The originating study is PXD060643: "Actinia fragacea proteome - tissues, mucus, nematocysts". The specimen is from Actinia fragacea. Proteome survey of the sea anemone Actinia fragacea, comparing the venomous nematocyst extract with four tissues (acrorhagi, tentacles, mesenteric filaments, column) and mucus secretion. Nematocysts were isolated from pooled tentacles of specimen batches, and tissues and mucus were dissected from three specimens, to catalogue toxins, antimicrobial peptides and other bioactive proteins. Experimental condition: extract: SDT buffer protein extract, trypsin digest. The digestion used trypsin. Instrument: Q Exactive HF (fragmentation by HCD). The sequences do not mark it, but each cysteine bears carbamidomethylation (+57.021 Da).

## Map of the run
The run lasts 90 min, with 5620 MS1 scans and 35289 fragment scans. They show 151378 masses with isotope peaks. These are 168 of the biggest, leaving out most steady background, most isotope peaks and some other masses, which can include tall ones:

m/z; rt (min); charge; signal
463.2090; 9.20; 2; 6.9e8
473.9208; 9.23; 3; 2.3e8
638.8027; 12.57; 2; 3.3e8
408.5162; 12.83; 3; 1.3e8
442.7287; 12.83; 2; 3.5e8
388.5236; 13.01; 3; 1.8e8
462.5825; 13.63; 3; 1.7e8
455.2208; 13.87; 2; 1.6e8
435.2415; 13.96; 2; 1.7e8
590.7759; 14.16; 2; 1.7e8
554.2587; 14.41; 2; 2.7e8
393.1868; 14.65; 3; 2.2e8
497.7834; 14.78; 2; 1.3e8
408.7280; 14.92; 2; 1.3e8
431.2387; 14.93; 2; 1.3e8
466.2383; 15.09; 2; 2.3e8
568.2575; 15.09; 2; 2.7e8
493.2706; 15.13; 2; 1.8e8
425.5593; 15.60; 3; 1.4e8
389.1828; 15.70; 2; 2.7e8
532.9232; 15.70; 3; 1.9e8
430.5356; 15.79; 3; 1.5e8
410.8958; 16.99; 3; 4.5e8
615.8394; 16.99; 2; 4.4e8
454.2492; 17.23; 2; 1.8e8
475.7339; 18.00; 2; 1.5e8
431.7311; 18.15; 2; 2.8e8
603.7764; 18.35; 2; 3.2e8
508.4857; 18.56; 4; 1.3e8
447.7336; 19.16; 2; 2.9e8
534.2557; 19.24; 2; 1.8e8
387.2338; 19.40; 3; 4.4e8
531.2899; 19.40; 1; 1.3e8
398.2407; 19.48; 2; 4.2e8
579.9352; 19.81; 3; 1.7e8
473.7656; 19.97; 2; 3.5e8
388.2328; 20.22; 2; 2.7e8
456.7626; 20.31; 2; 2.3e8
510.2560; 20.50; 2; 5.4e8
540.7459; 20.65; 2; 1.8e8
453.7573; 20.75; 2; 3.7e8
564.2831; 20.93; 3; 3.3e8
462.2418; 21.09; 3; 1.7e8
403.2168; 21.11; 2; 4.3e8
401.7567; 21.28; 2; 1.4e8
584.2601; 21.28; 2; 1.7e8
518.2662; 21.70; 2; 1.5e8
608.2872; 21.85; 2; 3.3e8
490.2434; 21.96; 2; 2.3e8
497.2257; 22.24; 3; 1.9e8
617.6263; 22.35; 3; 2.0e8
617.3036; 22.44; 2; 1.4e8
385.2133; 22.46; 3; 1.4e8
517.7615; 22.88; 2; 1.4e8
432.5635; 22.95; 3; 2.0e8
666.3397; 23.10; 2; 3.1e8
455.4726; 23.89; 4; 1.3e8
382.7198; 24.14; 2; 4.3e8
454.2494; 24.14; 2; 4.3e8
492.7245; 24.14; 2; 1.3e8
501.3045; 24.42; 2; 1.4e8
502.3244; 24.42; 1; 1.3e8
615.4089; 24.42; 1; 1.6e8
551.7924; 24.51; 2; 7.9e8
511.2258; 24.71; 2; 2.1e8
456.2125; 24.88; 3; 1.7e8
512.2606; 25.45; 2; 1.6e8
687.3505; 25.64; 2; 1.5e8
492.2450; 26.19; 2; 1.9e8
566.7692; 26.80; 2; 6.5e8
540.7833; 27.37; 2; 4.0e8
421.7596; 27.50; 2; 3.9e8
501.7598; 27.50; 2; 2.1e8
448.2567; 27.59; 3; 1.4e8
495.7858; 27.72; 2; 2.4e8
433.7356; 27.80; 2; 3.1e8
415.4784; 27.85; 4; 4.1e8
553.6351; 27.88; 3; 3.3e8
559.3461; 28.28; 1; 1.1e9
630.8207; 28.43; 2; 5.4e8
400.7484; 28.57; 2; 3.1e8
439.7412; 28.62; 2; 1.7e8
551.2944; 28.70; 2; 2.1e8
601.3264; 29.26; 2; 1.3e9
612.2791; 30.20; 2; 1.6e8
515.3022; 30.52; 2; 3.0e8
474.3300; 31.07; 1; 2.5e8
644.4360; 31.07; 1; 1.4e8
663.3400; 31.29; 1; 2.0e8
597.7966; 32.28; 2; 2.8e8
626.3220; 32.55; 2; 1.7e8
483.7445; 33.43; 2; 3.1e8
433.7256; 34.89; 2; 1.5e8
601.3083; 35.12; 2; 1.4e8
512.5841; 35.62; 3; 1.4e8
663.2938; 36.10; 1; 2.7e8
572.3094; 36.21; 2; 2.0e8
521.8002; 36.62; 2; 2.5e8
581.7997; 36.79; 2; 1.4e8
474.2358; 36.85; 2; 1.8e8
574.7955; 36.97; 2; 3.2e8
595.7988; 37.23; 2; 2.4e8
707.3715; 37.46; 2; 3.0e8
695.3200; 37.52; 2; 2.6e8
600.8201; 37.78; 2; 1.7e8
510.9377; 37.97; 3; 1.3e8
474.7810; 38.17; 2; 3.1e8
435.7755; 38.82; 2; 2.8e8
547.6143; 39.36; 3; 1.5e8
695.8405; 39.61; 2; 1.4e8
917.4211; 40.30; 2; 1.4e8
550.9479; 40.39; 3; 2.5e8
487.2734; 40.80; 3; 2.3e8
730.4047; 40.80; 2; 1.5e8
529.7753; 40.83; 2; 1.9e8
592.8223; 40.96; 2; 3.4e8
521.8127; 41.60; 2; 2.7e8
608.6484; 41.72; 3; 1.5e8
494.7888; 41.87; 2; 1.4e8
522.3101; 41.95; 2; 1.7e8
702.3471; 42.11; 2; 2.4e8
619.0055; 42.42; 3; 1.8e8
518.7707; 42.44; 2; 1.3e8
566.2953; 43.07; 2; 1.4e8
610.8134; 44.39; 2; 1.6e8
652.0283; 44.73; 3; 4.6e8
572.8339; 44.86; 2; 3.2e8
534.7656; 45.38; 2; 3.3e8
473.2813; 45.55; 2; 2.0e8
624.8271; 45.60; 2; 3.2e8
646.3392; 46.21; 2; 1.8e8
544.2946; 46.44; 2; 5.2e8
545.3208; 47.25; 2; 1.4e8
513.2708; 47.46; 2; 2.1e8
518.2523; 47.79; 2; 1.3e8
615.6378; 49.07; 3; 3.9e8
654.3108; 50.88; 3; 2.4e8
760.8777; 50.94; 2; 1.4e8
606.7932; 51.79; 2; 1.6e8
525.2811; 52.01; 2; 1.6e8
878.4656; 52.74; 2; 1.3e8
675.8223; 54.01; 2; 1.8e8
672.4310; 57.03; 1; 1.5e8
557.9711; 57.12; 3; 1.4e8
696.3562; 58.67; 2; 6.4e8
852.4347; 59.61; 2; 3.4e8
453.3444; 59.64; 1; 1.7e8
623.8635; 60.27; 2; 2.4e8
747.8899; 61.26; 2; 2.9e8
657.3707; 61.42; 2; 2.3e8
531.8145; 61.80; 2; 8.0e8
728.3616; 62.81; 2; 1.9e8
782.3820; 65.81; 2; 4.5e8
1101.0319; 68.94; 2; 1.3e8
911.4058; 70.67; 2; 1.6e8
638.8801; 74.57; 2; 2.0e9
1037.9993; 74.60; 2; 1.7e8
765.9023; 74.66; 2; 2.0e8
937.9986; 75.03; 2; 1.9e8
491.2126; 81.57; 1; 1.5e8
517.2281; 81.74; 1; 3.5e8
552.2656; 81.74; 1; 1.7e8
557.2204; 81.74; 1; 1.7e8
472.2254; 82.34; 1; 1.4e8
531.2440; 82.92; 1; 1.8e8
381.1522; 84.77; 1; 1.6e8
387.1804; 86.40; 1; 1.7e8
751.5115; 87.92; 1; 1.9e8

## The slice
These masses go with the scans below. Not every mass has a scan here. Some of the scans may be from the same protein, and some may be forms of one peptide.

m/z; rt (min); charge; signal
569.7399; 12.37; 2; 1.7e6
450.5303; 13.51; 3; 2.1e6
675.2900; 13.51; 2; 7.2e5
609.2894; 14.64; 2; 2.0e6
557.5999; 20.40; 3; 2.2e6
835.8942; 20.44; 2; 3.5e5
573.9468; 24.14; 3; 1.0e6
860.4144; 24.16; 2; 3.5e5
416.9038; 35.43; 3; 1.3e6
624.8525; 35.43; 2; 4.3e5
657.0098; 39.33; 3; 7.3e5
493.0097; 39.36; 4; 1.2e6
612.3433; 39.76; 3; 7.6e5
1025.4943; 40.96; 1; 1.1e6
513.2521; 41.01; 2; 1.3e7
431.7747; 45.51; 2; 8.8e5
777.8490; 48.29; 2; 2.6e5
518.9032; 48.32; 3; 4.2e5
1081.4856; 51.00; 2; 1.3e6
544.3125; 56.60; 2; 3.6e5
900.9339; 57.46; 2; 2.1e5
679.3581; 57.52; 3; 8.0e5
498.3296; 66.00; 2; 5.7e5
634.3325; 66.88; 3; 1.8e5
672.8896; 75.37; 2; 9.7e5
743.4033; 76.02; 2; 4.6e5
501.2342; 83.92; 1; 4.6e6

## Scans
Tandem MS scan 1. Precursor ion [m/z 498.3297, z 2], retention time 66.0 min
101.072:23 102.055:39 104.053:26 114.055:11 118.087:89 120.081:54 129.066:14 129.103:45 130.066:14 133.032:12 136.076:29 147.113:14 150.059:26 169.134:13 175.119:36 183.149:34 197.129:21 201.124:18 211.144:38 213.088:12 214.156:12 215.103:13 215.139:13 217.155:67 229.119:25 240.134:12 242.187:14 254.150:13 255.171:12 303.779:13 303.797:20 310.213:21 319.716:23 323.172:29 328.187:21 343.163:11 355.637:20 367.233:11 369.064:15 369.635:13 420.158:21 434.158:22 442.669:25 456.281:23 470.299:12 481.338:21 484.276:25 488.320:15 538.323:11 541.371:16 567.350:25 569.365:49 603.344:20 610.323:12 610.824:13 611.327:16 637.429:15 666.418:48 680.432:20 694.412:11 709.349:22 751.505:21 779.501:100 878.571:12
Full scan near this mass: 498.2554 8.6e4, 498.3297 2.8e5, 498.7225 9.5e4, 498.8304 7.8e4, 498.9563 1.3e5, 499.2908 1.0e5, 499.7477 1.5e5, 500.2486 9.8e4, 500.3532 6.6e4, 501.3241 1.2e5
First choice: LKLDVPIVV
Confidence: near certain
Runners-up: none in contention
Source protein: Succinate--CoA ligase [GDP-forming] subunit beta, mitochondrial (LOC116305138, A0A6P8IUW5, Actinia tenebrosa)
Peak labels: {"y1": 118.087, "y2": 217.155, "b2": 242.187, "internal-VPI": 310.213, "internal-LDV": 328.187, "internal-KLDV": 456.281, "b4": 470.299, "a5": 541.371, "b5": 569.365, "b6": 666.418, "a7": 751.505, "b7": 779.501, "b8": 878.571}

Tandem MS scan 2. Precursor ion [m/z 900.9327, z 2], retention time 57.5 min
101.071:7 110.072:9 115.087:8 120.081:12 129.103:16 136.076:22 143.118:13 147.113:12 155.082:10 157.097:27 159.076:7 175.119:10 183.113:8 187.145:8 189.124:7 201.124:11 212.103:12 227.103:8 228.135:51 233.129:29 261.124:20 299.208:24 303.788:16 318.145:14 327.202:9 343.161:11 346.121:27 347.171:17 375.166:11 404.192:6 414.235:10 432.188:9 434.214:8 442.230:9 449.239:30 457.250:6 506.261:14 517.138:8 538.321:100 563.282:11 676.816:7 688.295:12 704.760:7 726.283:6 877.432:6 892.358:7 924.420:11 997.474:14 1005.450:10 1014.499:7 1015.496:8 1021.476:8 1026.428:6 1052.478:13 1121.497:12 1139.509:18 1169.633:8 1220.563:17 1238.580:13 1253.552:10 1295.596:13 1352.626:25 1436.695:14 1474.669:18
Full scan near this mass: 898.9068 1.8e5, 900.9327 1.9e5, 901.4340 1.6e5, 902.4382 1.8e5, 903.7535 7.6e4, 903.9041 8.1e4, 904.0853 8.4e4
First choice: VGAVDMDVHQSVGGPYGI
Confidence: near certain
Runners-up: none in contention
Source protein: protein disulfide-isomerase (LOC116298807, A0A6P8I3T1, Actinia tenebrosa)
Peak labels: {"imm(Q)": 101.071, "imm(H)": 110.072, "a2": 129.103, "imm(Y)": 136.076, "internal-GP": 155.082, "b2": 157.097, "y2": 189.124, "internal-GGP": 212.103, "b3": 228.135, "internal-PY-CO": 233.129, "internal-PY": 261.124, "a4": 299.208, "internal-GPY": 318.145, "b4": 327.202, "internal-GAVD": 343.161, "internal-GGPY": 375.166, "a5": 414.235, "b5": 442.230, "y4": 449.239, "y5": 506.261, "y6": 563.282, "b14^2+": 676.816, "b7": 688.295, "y9": 877.432, "b9": 924.420, "y10-NH3": 997.474, "y10": 1014.499, "y10 isotope": 1015.496, "b10": 1052.478, "b11-H2O": 1121.497, "b11": 1139.509, "b12-H2O": 1220.563, "b12": 1238.580, "b13": 1295.596, "b14": 1352.626, "y14": 1474.669}

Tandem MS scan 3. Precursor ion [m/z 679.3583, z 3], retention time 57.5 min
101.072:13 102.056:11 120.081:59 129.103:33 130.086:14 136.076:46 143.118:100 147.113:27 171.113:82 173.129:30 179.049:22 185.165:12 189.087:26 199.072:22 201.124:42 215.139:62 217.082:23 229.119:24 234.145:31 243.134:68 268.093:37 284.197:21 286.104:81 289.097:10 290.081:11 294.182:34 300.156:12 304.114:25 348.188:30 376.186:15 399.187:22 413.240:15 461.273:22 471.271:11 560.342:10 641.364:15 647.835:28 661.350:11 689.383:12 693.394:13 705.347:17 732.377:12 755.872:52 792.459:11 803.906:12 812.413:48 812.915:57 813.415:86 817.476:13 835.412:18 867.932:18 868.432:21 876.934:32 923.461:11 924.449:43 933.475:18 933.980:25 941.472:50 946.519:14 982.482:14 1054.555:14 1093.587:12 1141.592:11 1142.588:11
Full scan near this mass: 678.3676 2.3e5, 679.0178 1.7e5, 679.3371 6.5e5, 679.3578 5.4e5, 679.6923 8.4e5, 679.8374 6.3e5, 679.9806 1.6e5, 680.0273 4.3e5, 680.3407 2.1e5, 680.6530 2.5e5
First choice: AVIELTDSNFEKEVLNSK
Confidence: near certain
Runners-up: none in contention
Source protein: protein disulfide-isomerase (LOC116298807, A0A6P8I3T1, Actinia tenebrosa)
Peak labels: {"imm(E)": 102.056, "imm(F)": 120.081, "y1-H2O": 129.103, "y1-NH3": 130.086, "a2": 143.118, "y1": 147.113, "b2": 171.113, "y2": 234.145, "b3": 284.197, "internal-TDS-H2O": 286.104, "internal-TDS": 304.114, "y3": 348.188, "b4": 413.240, "y4": 461.273, "y5": 560.342, "y11^2+": 647.835, "y6": 689.383, "y12^2+": 705.347, "y13^2+": 755.872, "y14-NH3^2+": 803.906, "y14^2+": 812.413, "y14^2+ isotope": 812.915, "y14^2+ 2nd isotope": 813.415, "y7": 817.476, "y15-H2O^2+": 867.932, "y15-NH3^2+": 868.432, "y15^2+": 876.934, "y16^2+": 933.475, "y16^2+ isotope": 933.980, "y8": 946.519, "y9": 1093.587}

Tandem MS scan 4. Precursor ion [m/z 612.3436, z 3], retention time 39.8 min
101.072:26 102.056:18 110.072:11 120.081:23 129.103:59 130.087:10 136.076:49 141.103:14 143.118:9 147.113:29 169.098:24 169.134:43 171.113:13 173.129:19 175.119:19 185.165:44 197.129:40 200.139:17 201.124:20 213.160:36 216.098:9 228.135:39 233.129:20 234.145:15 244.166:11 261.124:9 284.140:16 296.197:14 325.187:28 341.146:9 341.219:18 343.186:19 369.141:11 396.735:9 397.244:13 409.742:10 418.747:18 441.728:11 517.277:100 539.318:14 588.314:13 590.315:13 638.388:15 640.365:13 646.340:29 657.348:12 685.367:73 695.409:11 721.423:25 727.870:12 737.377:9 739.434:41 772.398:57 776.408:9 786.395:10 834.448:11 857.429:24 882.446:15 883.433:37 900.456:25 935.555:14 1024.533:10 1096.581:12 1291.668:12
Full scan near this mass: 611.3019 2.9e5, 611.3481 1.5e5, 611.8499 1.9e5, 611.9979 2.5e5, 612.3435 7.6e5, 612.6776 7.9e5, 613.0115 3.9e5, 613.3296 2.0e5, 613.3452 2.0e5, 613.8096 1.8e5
First choice: VDKPVVTPVQSPAPWSK
Confidence: near certain
Runners-up: none in contention
Source protein: La-related protein 4B-like isoform X1 (LOC116303462, A0A6P8IPR5, Actinia tenebrosa)
Peak labels: {"imm(Q)": 101.072, "y1-H2O": 129.103, "y1-NH3": 130.087, "internal-PA-CO": 141.103, "y1": 147.113, "internal-PA": 169.098, "internal-PV-CO": 169.134, "internal-VT-CO": 173.129, "internal-PV": 197.129, "internal-VQ-CO": 200.139, "internal-VT": 201.124, "internal-QS": 216.098, "internal-VQ": 228.135, "y2": 234.145, "internal-PW": 284.140, "internal-PVV": 296.197, "b3-H2O": 325.187, "y6^2+": 343.186, "internal-PVVT": 397.244, "b8-H2O^2+": 409.742, "b8^2+": 418.747, "y8-H2O^2+": 441.728, "y4": 517.277, "b5": 539.318, "y5": 588.314, "y11-H2O^2+": 590.315, "b6": 638.388, "y6": 685.367, "b7-H2O": 721.423, "b7": 739.434, "y7": 772.398, "y8-H2O": 882.446, "y8-NH3": 883.433, "y8": 900.456, "b9": 935.555, "y10": 1096.581}

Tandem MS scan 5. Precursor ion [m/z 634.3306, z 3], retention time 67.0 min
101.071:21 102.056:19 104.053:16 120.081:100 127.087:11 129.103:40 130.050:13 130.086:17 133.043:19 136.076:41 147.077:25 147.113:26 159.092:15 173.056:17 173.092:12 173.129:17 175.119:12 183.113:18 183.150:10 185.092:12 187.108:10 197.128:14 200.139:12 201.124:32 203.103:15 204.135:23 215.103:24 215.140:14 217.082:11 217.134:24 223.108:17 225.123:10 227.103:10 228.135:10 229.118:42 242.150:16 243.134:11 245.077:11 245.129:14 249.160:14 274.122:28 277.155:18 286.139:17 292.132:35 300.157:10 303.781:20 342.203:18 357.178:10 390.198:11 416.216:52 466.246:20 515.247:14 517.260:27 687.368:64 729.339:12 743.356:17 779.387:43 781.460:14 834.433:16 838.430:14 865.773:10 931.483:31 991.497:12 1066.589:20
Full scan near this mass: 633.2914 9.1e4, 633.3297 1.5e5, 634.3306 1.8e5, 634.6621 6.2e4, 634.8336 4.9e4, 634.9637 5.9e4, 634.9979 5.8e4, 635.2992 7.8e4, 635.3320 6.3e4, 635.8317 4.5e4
First choice: VDATQVEINPFGLTPDGK
Confidence: near certain
Runners-up: none in contention
Source protein: Succinate--CoA ligase [GDP-forming] subunit beta, mitochondrial (LOC116305138, A0A6P8IUW5, Actinia tenebrosa)
Peak labels: {"imm(Q)": 101.071, "imm(E)": 102.056, "imm(F)": 120.081, "y1-H2O": 129.103, "y1-NH3": 130.086, "y1": 147.113, "a2": 187.108, "y2": 204.135, "b2": 215.103, "b3": 286.139, "internal-VEI": 342.203, "internal-QVE": 357.178, "y4": 416.216, "y9^2+": 466.246, "b5": 515.247, "y5": 517.260, "y7": 687.368, "b7": 743.356, "y8": 834.433, "b8-H2O": 838.430, "y9": 931.483}

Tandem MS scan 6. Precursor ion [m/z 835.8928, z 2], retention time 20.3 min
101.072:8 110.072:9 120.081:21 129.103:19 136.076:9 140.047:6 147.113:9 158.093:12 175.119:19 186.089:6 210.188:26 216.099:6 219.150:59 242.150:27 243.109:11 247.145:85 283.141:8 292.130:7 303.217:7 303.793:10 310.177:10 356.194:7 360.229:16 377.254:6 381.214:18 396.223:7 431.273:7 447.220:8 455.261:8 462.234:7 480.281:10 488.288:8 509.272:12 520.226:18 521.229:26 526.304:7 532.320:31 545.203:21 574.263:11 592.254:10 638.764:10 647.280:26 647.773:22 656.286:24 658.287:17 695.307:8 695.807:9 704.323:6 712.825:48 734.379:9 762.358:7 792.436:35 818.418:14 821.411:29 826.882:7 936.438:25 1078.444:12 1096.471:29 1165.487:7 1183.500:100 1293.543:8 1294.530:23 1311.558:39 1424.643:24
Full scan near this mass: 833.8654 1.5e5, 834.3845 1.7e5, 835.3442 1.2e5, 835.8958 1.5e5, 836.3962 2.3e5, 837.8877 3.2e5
First choice: FVIQSCDSSDTGAKR
Confidence: near certain
Runners-up: none in contention
Source protein: Uncharacterized protein LOC116306312 (LOC116306312, A0A6P8J3P4, Actinia tenebrosa)
Peak labels: {"imm(Q)": 101.072, "imm(F)": 120.081, "y1-NH3": 158.093, "y1": 175.119, "internal-QS": 216.099, "a2": 219.150, "internal-IQ": 242.150, "b2": 247.145, "y2": 303.217, "b3": 360.229, "y4": 431.273, "b4": 488.288, "y5": 532.320, "y11^2+": 592.254, "y12-H2O^2+": 647.280, "y12-NH3^2+": 647.773, "y12^2+": 656.286, "y13^2+": 712.825, "y7": 734.379, "y14^2+": 762.358, "y8": 821.411, "precursor-H2O^2+": 826.882, "y9": 936.438, "y10": 1096.471, "y11-H2O": 1165.487, "y11": 1183.500, "y12-H2O": 1293.543, "y12-NH3": 1294.530, "y12": 1311.558, "y13": 1424.643}

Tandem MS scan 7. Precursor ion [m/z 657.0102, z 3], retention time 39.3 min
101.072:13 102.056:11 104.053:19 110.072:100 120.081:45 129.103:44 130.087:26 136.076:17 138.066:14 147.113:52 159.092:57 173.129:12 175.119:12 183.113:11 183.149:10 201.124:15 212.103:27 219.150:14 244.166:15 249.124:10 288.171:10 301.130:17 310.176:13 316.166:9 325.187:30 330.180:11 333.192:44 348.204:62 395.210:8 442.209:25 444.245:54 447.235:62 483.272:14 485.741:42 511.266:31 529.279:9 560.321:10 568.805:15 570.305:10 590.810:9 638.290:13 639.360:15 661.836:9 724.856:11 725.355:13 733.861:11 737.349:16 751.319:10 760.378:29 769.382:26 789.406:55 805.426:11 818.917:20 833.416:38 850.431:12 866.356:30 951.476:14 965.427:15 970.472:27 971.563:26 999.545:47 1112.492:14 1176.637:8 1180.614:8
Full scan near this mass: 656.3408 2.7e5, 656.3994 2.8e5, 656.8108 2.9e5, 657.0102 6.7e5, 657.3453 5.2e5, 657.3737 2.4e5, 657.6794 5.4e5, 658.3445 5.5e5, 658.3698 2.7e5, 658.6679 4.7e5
First choice: QRYPIMPIHGEGSAVWK
Confidence: near certain
Runners-up: none in contention
Source protein: Uncharacterized protein LOC116306312 (LOC116306312, A0A6P8J3P4, Actinia tenebrosa)
Peak labels: {"a1": 101.072, "imm(E)": 102.056, "imm(M)": 104.053, "imm(H)": 110.072, "y1-H2O": 129.103, "y1-NH3": 130.087, "imm(Y)": 136.076, "y1": 147.113, "imm(W)": 159.092, "y2-NH3": 316.166, "y2": 333.192, "internal-PIH": 348.204, "b6^2+": 395.210, "y9^2+": 485.741, "b9^2+": 568.805, "y11^2+": 590.810, "b11^2+": 661.836, "b13-H2O^2+": 724.856, "b13-NH3^2+": 725.355, "b13^2+": 733.861, "b14-H2O^2+": 760.378, "b14^2+": 769.382, "b6": 789.406, "b15^2+": 818.917, "y8": 833.416, "y9": 970.472, "b8": 999.545, "y11": 1180.614}

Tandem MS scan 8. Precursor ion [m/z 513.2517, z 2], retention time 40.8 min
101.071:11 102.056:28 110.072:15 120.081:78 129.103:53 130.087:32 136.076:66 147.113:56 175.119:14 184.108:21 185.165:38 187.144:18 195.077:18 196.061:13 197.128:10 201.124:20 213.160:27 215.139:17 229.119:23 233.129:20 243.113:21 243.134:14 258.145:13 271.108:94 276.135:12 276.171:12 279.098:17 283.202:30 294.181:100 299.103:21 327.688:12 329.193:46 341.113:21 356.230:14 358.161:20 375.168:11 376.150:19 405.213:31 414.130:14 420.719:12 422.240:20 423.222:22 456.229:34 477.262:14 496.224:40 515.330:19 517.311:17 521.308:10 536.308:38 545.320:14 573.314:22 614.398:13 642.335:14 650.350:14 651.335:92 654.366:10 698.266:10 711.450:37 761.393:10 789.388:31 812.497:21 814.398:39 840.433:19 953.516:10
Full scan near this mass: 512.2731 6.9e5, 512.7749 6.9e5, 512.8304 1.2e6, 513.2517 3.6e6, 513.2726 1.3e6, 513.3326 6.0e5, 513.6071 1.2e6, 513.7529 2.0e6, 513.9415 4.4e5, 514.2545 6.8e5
First choice: NPYDIEFK
Confidence: near certain
Runners-up: none in contention
Source protein: Uncharacterized protein LOC116306312 (LOC116306312, A0A6P8J3P4, Actinia tenebrosa)
Peak labels: {"imm(E)": 102.056, "imm(F)": 120.081, "y1-H2O": 129.103, "y1-NH3": 130.087, "imm(Y)": 136.076, "y1": 147.113, "a2": 184.108, "b2-NH3": 195.077, "y2-H2O": 276.171, "y2": 294.181, "internal-DIE": 358.161, "b3": 375.168, "internal-PYD": 376.150, "y3-H2O": 405.213, "y3": 423.222, "y7^2+": 456.229, "y4": 536.308, "y5": 651.335, "y6": 814.398}

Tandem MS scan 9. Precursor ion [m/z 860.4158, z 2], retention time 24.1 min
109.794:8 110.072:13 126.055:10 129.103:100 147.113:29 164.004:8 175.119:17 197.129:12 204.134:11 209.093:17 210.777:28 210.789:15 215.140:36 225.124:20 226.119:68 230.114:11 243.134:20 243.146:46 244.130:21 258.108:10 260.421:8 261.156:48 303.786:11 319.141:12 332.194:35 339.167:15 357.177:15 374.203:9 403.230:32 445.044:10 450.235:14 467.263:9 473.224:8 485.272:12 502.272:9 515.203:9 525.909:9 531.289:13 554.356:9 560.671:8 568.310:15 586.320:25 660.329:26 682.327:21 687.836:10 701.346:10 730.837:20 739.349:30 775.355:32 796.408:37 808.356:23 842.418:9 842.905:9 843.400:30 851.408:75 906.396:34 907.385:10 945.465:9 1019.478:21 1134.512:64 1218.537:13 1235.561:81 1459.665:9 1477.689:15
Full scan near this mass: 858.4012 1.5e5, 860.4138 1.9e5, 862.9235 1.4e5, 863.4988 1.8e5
First choice: EINKTDLMDEQAANK
Confidence: near certain
Runners-up: none in contention
Source protein: Utrophin-like isoform X1 (LOC116303924, A0A6P8IRC9, Actinia tenebrosa)
Peak labels: {"y1-H2O": 129.103, "y1": 147.113, "a2": 215.140, "b2-H2O": 225.124, "internal-EQ-CO": 230.114, "b2": 243.134, "y2-H2O": 243.146, "y2-NH3": 244.130, "internal-EQ": 258.108, "y2": 261.156, "y3": 332.194, "b3-H2O": 339.167, "b3": 357.177, "y4": 403.230, "b4-H2O": 467.263, "b4": 485.272, "y5": 531.289, "b5-H2O": 568.310, "b5": 586.320, "y6": 660.329, "y12^2+": 682.327, "b6": 701.346, "y13-NH3^2+": 730.837, "y13^2+": 739.349, "y7": 775.355, "b7-H2O": 796.408, "precursor-H2O^2+": 851.408, "y8": 906.396, "b8": 945.465, "y9": 1019.478, "y10": 1134.512, "y11-NH3": 1218.537, "y11": 1235.561, "b13": 1459.665, "y13": 1477.689}

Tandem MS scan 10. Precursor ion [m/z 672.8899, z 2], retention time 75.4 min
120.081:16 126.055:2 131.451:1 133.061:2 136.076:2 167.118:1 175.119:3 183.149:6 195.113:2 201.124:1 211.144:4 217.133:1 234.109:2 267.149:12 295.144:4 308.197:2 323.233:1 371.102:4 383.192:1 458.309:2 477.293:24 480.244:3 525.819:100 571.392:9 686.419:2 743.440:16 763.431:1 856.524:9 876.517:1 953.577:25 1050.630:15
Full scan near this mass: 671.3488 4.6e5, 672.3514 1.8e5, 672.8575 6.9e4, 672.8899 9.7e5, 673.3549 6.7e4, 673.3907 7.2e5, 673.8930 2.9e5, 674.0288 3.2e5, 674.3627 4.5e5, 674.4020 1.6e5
First choice: FFPPIGDLGILR
Confidence: near certain
Runners-up: none in contention
Source protein: Uncharacterized protein LOC116306312 (LOC116306312, A0A6P8J3P4, Actinia tenebrosa)
Peak labels: {"imm(F)": 120.081, "internal-PP-CO": 167.118, "y1": 175.119, "internal-PI-CO": 183.149, "internal-PP": 195.113, "internal-PI": 211.144, "a2": 267.149, "b2": 295.144, "internal-PPI": 308.197, "internal-PIGD": 383.192, "y4": 458.309, "y9^2+": 477.293, "internal-PPIGD": 480.244, "y10^2+": 525.819, "y5": 571.392, "y6": 686.419, "y7": 743.440, "y8": 856.524, "y9": 953.577, "y10": 1050.630}

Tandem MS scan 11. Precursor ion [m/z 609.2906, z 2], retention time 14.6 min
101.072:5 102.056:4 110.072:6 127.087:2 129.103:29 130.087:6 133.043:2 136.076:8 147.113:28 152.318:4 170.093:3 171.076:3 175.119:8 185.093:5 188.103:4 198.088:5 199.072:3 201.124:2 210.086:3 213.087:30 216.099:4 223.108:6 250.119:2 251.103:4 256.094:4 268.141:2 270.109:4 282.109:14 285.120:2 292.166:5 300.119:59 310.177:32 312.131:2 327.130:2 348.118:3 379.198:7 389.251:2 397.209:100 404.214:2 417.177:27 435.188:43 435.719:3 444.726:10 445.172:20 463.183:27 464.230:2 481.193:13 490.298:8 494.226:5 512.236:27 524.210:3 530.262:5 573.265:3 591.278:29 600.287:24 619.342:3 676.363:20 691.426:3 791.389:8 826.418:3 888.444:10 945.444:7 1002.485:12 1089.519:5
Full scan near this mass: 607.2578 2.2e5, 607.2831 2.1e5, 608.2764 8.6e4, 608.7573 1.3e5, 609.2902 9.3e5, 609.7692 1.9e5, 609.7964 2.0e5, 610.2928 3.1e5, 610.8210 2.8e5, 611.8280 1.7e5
First choice: QSGGPDGETTIR
Confidence: near certain
Runners-up: none in contention
Source protein: Heterogeneous nuclear ribonucleoprotein K-like (LOC116294627, A0A6P8HZM3, Actinia tenebrosa)
Peak labels: {"a1": 101.072, "imm(E)": 102.056, "y1": 175.119, "a2": 188.103, "b2-H2O": 198.088, "b2-NH3": 199.072, "b2": 216.099, "b3-NH3": 256.094, "b4-H2O": 312.131, "y3": 389.251, "y8-H2O^2+": 435.719, "y8^2+": 444.726, "y9-H2O^2+": 464.230, "y4": 490.298, "b6-H2O": 524.210, "precursor-H2O^2+": 600.287, "y5": 619.342, "y6": 676.363, "y7": 791.389, "y8": 888.444, "y10": 1002.485, "y11": 1089.519}

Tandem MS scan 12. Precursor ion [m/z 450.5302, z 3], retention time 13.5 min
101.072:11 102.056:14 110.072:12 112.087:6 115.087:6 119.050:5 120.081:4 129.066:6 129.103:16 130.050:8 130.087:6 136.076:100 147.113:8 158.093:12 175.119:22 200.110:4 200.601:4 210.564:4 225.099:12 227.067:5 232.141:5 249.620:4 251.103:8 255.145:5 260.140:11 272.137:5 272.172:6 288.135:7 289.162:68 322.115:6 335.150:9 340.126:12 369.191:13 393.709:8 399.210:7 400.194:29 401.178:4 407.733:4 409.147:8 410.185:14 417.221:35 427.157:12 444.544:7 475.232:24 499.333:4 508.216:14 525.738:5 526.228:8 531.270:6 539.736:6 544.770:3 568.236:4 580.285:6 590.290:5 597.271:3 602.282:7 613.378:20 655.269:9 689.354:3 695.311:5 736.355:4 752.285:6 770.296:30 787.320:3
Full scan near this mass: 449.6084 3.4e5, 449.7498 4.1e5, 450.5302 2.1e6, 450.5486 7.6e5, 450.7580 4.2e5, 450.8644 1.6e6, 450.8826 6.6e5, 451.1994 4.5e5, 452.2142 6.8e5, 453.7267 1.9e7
First choice: DSHSVEDYQGGR
Confidence: near certain
Runners-up: none in contention
Source protein: protein disulfide-isomerase (LOC116298807, A0A6P8I3T1, Actinia tenebrosa)
Peak labels: {"imm(Q)": 101.072, "imm(E)": 102.056, "imm(H)": 110.072, "imm(R-NH3)": 112.087, "imm(Y)": 136.076, "y1-NH3": 158.093, "y1": 175.119, "y4-NH3^2+": 200.601, "internal-SH": 225.099, "y2": 232.141, "y3-NH3": 272.137, "y3": 289.162, "b3-H2O": 322.115, "b3": 340.126, "y4-H2O": 399.210, "y4-NH3": 400.194, "b4-H2O": 409.147, "y4": 417.221, "b4": 427.157, "b5-H2O": 508.216, "b5": 526.228, "y5": 580.285, "b6": 655.269, "y6": 695.311, "b7-H2O": 752.285, "b7": 770.296}

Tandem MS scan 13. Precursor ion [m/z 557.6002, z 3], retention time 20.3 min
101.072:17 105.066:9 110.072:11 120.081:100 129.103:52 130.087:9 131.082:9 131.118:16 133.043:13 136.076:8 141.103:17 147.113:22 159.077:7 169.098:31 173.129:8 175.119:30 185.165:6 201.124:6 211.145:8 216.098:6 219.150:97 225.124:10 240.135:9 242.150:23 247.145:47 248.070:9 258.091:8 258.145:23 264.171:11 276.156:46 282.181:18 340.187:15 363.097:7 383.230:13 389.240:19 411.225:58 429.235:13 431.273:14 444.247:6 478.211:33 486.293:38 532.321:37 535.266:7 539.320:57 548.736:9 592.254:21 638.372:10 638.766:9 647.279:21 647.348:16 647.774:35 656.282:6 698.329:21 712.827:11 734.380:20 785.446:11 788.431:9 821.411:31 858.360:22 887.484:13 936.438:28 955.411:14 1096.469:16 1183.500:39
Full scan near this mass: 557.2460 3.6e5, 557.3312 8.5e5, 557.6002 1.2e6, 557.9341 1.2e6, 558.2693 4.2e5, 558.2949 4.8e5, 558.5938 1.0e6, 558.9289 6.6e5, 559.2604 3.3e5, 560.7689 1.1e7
The same neutral mass as scan 6, at another charge and at about the same time. Shared peaks include scan 6's y7, y8, y9, y10, y11, y11^2+, y12^2+ and y13^2+.
First choice: FVIQSCDSSDTGAKR
Confidence: near certain
Runners-up: none in contention
Source protein: Uncharacterized protein LOC116306312 (LOC116306312, A0A6P8J3P4, Actinia tenebrosa)
Peak labels: {"imm(Q)": 101.072, "imm(F)": 120.081, "internal-TG-CO": 131.082, "imm(C(cam))": 133.043, "internal-TG": 159.077, "y1": 175.119, "internal-QS": 216.098, "a2": 219.150, "internal-IQ": 242.150, "b2": 247.145, "internal-SC": 248.070, "internal-SCD": 363.097, "y4": 431.273, "y5": 532.321, "y10^2+": 548.736, "y11^2+": 592.254, "y12-H2O^2+": 647.279, "y6": 647.348, "y12-NH3^2+": 647.774, "y12^2+": 656.282, "y13^2+": 712.827, "y7": 734.380, "y8": 821.411, "y9": 936.438, "y10": 1096.469, "y11": 1183.500}

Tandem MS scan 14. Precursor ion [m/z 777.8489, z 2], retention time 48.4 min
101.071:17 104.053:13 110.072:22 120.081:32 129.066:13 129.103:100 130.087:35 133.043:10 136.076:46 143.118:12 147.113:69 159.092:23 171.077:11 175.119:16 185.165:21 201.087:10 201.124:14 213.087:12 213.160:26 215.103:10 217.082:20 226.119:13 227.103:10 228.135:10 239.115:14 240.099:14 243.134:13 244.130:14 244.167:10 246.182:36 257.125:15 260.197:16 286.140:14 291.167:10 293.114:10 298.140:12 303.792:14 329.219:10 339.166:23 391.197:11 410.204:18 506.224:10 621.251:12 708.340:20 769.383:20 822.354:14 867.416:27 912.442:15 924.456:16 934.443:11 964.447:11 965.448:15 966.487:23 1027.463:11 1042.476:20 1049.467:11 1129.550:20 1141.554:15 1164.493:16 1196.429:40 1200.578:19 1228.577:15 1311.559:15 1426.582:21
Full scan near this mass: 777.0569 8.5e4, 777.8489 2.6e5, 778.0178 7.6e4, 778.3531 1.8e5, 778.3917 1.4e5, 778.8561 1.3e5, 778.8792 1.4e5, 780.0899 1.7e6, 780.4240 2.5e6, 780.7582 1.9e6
First choice: KDFDDCWNDIVK
Confidence: near certain
Runners-up: none in contention
Source protein: Utrophin-like isoform X1 (LOC116303924, A0A6P8IRC9, Actinia tenebrosa)
Peak labels: {"imm(F)": 120.081, "y1-H2O": 129.103, "y1-NH3": 130.087, "imm(C(cam))": 133.043, "y1": 147.113, "imm(W)": 159.092, "b2-H2O": 226.119, "b2-NH3": 227.103, "b2": 244.130, "y2": 246.182, "b3": 391.197, "b4": 506.224, "b5": 621.251, "y7": 934.443, "y8": 1049.467, "y9": 1164.493, "b9": 1196.429, "y10": 1311.559, "y11": 1426.582}

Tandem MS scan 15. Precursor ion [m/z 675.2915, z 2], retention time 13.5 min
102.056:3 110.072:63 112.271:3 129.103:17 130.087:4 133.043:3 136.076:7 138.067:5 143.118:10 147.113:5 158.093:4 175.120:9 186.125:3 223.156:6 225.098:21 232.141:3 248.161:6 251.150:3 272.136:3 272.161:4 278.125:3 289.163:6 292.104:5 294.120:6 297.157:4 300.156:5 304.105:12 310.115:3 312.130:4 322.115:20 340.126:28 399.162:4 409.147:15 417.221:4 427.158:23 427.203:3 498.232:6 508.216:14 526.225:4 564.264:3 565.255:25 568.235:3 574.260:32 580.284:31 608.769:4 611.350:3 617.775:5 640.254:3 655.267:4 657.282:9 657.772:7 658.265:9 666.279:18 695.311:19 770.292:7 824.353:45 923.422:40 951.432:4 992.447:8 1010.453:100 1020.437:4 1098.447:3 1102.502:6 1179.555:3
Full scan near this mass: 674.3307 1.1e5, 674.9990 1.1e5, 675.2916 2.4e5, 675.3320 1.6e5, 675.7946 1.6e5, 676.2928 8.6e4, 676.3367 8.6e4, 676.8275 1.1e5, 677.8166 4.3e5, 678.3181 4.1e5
The same neutral mass as scan 12, in a different charge state and at about the same time. Shared peaks include that scan's b6, b7, y1, y2, y3, y4, y5 and y6.
First choice: DSHSVEDYQGGR
Confidence: near certain
Runners-up: none in contention
Source protein: protein disulfide-isomerase (LOC116298807, A0A6P8I3T1, Actinia tenebrosa)
Peak labels: {"imm(E)": 102.056, "imm(H)": 110.072, "imm(Y)": 136.076, "y1-NH3": 158.093, "y1": 175.120, "internal-SH": 225.098, "y2": 232.141, "y3-NH3": 272.136, "y3": 289.163, "a3": 312.130, "b3-H2O": 322.115, "b3": 340.126, "a4": 399.162, "b4-H2O": 409.147, "y4": 417.221, "b4": 427.158, "a5": 498.232, "b5-H2O": 508.216, "b5": 526.225, "y10-H2O^2+": 565.255, "y10^2+": 574.260, "y5": 580.284, "y11-H2O^2+": 608.769, "y11^2+": 617.775, "b6": 655.267, "precursor-H2O^2+": 666.279, "y6": 695.311, "b7": 770.292, "y7": 824.353, "y8": 923.422, "y9-H2O": 992.447, "y9": 1010.453}

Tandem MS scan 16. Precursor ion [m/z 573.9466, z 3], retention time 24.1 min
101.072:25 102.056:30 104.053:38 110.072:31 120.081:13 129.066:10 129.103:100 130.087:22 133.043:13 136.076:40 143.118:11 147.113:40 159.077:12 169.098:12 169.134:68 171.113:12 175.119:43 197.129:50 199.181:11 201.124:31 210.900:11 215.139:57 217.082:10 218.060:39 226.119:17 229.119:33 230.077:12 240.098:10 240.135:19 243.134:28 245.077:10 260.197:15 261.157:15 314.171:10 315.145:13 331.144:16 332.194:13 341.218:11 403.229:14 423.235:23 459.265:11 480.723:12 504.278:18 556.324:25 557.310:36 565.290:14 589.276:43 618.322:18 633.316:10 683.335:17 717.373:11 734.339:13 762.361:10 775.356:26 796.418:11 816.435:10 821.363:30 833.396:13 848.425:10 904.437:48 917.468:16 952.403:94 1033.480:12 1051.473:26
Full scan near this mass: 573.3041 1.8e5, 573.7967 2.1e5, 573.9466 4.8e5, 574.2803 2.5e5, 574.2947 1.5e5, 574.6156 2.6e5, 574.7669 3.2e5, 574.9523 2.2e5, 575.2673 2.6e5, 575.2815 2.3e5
The same neutral mass as scan 9, at another charge and at about the same time. Shared peaks include that scan's b2, y1, y2, y3, y4 and y7.
First choice: EINKTDLMDEQAANK
Confidence: very likely
Runners-up: none in contention
Source protein: Utrophin-like isoform X1 (LOC116303924, A0A6P8IRC9, Actinia tenebrosa)
Peak labels: {"imm(Q)": 101.072, "a1": 102.056, "imm(M)": 104.053, "y1-H2O": 129.103, "y1-NH3": 130.087, "y1": 147.113, "a2": 215.139, "b2": 243.134, "y2": 261.157, "y3": 332.194, "y4": 403.229, "b6-H2O": 683.335, "y7": 775.356, "b7-H2O": 796.418}

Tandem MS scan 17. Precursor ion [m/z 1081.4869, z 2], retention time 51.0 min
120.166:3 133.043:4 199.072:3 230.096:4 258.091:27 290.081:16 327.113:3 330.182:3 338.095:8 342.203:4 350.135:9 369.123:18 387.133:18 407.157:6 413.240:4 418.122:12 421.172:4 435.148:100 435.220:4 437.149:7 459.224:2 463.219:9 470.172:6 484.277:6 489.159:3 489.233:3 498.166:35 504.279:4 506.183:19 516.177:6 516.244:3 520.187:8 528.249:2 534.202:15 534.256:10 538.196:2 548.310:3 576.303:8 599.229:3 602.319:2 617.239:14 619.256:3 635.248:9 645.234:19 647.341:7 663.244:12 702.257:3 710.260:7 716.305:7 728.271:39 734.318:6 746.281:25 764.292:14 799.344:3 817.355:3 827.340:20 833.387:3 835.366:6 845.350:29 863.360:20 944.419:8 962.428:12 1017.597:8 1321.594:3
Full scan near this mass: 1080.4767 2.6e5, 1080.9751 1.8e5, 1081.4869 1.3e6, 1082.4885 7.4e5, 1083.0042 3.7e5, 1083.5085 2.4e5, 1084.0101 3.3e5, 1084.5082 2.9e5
First choice: TPM(ox)EFFAGNEVEADAADTTK via the M+2 peak
Confidence: toss-up
Runners-up: TP(ox)MEFFAGNEVEADAADTTK via the M+2 peak (long shot)
The peaks do not settle the modification site.
Source protein: Uncharacterized protein LOC116306312 (LOC116306312, A0A6P8J3P4, Actinia tenebrosa), if the peptide is right
Peak labels, assuming the first: {"b8-CH4SO": 833.387}

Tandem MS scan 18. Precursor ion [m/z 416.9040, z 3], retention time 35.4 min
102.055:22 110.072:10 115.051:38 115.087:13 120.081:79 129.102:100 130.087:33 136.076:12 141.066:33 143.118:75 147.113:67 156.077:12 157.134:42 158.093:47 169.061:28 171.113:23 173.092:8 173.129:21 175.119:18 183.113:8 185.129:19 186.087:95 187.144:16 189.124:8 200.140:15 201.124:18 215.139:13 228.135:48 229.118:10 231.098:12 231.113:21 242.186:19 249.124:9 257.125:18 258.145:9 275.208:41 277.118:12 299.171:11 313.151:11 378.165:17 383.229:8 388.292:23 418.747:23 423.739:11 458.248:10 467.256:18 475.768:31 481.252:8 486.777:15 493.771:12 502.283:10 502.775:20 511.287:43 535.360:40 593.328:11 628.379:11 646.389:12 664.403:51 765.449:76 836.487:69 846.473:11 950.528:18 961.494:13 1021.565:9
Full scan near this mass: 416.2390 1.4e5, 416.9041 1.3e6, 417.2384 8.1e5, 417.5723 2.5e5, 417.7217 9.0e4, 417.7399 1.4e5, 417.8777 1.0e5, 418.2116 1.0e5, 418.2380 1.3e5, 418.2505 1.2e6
First choice: GGLANATEFLKK
Confidence: near certain
Runners-up: none in contention
Source protein: cystathionine gamma-lyase (LOC116290948, A0A6P8HG42, Actinia tenebrosa)
Peak labels: {"imm(E)": 102.055, "b2": 115.051, "imm(F)": 120.081, "y1-H2O": 129.102, "y1-NH3": 130.087, "internal-GL-CO": 143.118, "y1": 147.113, "internal-LA-CO": 157.134, "internal-AN-CO": 158.093, "internal-GL": 171.113, "internal-AT": 173.092, "internal-LA": 185.129, "internal-AN": 186.087, "a3": 200.140, "b3": 228.135, "internal-TE": 231.098, "internal-LK": 242.186, "internal-EF-CO": 249.124, "internal-ANA": 257.125, "y2": 275.208, "internal-EF": 277.118, "b4": 299.171, "internal-TEF": 378.165, "y6^2+": 383.229, "y3": 388.292, "y7^2+": 418.747, "y8-NH3^2+": 467.256, "y8^2+": 475.768, "y9-H2O^2+": 502.283, "y9-NH3^2+": 502.775, "y9^2+": 511.287, "y4": 535.360, "y5-H2O": 646.389, "y5": 664.403, "y6": 765.449, "y7": 836.487, "y8": 950.528, "y9": 1021.565}

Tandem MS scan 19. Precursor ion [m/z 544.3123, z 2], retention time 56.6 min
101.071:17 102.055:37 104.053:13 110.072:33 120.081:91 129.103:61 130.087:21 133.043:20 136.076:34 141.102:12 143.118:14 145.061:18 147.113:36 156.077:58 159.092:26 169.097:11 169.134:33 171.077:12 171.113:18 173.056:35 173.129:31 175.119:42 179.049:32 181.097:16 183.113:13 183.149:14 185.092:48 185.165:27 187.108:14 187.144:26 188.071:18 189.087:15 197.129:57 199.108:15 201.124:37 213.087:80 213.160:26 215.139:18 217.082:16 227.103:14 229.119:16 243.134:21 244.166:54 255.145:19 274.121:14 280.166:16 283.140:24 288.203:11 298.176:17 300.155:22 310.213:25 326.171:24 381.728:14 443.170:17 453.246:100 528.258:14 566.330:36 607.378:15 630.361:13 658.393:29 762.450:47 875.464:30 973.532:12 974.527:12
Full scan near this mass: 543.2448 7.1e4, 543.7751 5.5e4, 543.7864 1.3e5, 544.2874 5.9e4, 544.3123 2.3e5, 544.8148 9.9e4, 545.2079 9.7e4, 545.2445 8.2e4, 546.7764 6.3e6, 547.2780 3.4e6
First choice: DPIPVLPTVH
Confidence: near certain
Runners-up: none in contention
Source protein: Succinate dehydrogenase [ubiquinone] flavoprotein subunit, mitochondrial (LOC116293155, A0A6P8HUS3, Actinia tenebrosa)
Peak labels: {"imm(H)": 110.072, "y1": 156.077, "a2": 185.092, "b2": 213.087, "y2": 255.145, "a3": 298.176, "internal-IPV": 310.213, "b3": 326.171, "y7^2+": 381.728, "y4": 453.246, "y5": 566.330, "internal-PVLPTV": 607.378, "y7": 762.450}

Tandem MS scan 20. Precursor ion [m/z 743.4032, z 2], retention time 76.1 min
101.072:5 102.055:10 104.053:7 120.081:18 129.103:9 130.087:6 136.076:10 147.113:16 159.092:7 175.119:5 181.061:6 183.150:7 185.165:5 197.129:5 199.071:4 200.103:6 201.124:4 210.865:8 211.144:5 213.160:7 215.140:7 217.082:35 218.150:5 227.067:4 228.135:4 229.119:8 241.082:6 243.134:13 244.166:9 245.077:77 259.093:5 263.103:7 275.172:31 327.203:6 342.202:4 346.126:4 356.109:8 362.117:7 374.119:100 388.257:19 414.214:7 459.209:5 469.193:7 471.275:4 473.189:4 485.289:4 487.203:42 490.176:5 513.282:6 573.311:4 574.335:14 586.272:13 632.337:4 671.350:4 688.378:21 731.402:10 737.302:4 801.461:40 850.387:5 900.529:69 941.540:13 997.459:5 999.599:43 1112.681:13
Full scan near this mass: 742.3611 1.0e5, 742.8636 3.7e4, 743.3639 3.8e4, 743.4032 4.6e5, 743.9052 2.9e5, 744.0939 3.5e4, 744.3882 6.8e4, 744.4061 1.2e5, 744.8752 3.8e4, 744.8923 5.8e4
First choice: DEELVVLNWLGAK
Confidence: near certain
Runners-up: none in contention
Source protein: Utrophin-like isoform X1 (LOC116303924, A0A6P8IRC9, Actinia tenebrosa)
Peak labels: {"imm(E)": 102.055, "y1-H2O": 129.103, "y1-NH3": 130.087, "y1": 147.113, "imm(W)": 159.092, "internal-LV-CO": 185.165, "y2-NH3": 201.124, "internal-LV": 213.160, "internal-EL-CO": 215.140, "a2": 217.082, "y2": 218.150, "b2-H2O": 227.067, "internal-LN": 228.135, "internal-EE-H2O": 241.082, "internal-EL": 243.134, "b2": 245.077, "internal-EE": 259.093, "y3": 275.172, "internal-VLN": 327.203, "internal-ELV": 342.202, "a3": 346.126, "b3-H2O": 356.109, "b3": 374.119, "y4": 388.257, "internal-LNW": 414.214, "a4": 459.209, "b4-H2O": 469.193, "b4": 487.203, "internal-VLNW": 513.282, "y5": 574.335, "b5": 586.272, "y6-NH3": 671.350, "y6": 688.378, "y7": 801.461, "y8": 900.529, "y9": 999.599, "y10": 1112.681}

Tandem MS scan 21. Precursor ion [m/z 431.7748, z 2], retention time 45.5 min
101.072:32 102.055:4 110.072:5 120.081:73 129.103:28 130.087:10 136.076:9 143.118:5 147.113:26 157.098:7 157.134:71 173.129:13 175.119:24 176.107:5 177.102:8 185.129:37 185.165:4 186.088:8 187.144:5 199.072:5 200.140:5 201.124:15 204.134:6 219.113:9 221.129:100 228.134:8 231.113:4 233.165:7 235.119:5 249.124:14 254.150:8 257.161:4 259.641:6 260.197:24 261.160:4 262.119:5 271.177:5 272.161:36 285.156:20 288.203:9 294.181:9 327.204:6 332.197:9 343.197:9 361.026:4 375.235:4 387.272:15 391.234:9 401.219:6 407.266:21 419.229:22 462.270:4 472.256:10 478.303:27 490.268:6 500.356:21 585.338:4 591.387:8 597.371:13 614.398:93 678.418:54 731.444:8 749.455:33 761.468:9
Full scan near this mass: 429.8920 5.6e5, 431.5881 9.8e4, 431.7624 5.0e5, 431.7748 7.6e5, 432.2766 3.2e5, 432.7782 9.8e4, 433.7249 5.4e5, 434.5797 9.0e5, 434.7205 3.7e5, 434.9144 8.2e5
First choice: LASIAFIK
Confidence: near certain
Runners-up: none in contention
Source protein: Dynein heavy chain, cytoplasmic (LOC116299720, A0A6P8I8B9, Actinia tenebrosa)
Peak labels: {"imm(F)": 120.081, "y1-H2O": 129.103, "y1-NH3": 130.087, "y1": 147.113, "a2": 157.134, "internal-SI-CO": 173.129, "b2": 185.129, "internal-SI": 201.124, "internal-AF": 219.113, "internal-FI-CO": 233.165, "b3-H2O": 254.150, "y2": 260.197, "internal-FI": 261.160, "b3": 272.161, "internal-IAF": 332.197, "internal-ASIA": 343.197, "y7^2+": 375.235, "y3": 407.266, "internal-SIAF": 419.229, "y4": 478.303, "b6-H2O": 585.338, "y5": 591.387, "y6": 678.418, "y7-H2O": 731.444, "y7": 749.455}

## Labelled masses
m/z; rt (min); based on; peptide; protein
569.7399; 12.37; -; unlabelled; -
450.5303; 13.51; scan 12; DSHSVEDYQGGR; protein disulfide-isomerase (A0A6P8I3T1)
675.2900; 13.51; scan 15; DSHSVEDYQGGR; protein disulfide-isomerase (A0A6P8I3T1)
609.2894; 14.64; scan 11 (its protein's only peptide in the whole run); QSGGPDGETTIR; Heterogeneous nuclear ribonucleoprotein K-like (A0A6P8HZM3) (rests on one peptide)
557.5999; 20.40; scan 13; FVIQSCDSSDTGAKR; Uncharacterized protein LOC116306312 (A0A6P8J3P4)
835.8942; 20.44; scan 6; FVIQSCDSSDTGAKR; Uncharacterized protein LOC116306312 (A0A6P8J3P4)
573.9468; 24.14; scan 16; EINKTDLMDEQAANK; Utrophin-like isoform X1 (A0A6P8IRC9)
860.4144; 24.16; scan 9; EINKTDLMDEQAANK; Utrophin-like isoform X1 (A0A6P8IRC9)
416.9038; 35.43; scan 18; GGLANATEFLKK; cystathionine gamma-lyase (A0A6P8HG42)
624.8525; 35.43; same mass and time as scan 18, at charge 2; GGLANATEFLKK; cystathionine gamma-lyase (A0A6P8HG42)
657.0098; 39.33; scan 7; QRYPIMPIHGEGSAVWK; Uncharacterized protein LOC116306312 (A0A6P8J3P4)
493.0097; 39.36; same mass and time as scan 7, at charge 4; QRYPIMPIHGEGSAVWK; Uncharacterized protein LOC116306312 (A0A6P8J3P4)
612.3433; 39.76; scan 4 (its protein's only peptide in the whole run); VDKPVVTPVQSPAPWSK; La-related protein 4B-like isoform X1 (A0A6P8IPR5) (rests on one peptide)
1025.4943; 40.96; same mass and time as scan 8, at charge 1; NPYDIEFK; Uncharacterized protein LOC116306312 (A0A6P8J3P4)
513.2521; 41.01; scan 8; NPYDIEFK; Uncharacterized protein LOC116306312 (A0A6P8J3P4)
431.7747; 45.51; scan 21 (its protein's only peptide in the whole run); LASIAFIK; Dynein heavy chain, cytoplasmic (A0A6P8I8B9) (rests on one peptide)
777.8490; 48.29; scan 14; KDFDDCWNDIVK; Utrophin-like isoform X1 (A0A6P8IRC9)
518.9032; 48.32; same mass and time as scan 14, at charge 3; KDFDDCWNDIVK; Utrophin-like isoform X1 (A0A6P8IRC9)
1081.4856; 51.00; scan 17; TPM(ox)EFFAGNEVEADAADTTK via the M+2 peak (uncertain); Uncharacterized protein LOC116306312 (A0A6P8J3P4), if the peptide is right
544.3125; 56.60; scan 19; DPIPVLPTVH; Succinate dehydrogenase [ubiquinone] flavoprotein subunit, mitochondrial (A0A6P8HUS3)
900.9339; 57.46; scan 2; VGAVDMDVHQSVGGPYGI; protein disulfide-isomerase (A0A6P8I3T1)
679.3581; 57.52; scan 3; AVIELTDSNFEKEVLNSK; protein disulfide-isomerase (A0A6P8I3T1)
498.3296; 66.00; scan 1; LKLDVPIVV; Succinate--CoA ligase [GDP-forming] subunit beta, mitochondrial (A0A6P8IUW5)
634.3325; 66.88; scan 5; VDATQVEINPFGLTPDGK; Succinate--CoA ligase [GDP-forming] subunit beta, mitochondrial (A0A6P8IUW5)
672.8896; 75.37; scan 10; FFPPIGDLGILR; Uncharacterized protein LOC116306312 (A0A6P8J3P4)
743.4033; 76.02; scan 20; DEELVVLNWLGAK; Utrophin-like isoform X1 (A0A6P8IRC9)
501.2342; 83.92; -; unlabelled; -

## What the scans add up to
- Scans 1 and 5: 2 peptides of Succinate--CoA ligase [GDP-forming] subunit beta, mitochondrial (LOC116305138, A0A6P8IUW5, Actinia tenebrosa). These scans cover residues 239-256 and 387-395 of its 435 residues.
- Scans 2, 3, 12 and 15: 3 peptides of protein disulfide-isomerase (LOC116298807, A0A6P8I3T1, Actinia tenebrosa). These scans cover residues 77-94, 158-175 and 242-253 of its 439 residues.
- Scans 6, 7, 8, 10 and 13: 4 peptides of Uncharacterized protein LOC116306312 (LOC116306312, A0A6P8J3P4, Actinia tenebrosa). These scans cover residues 465-472, 551-579 and 676-690 of its 705 residues. Scan 17 may belong here too.
- Scans 9, 14, 16 and 20: 3 peptides of Utrophin-like isoform X1 (LOC116303924, A0A6P8IRC9, Actinia tenebrosa). These scans cover residues 531-543, 549-563 and 611-622 of its 762 residues.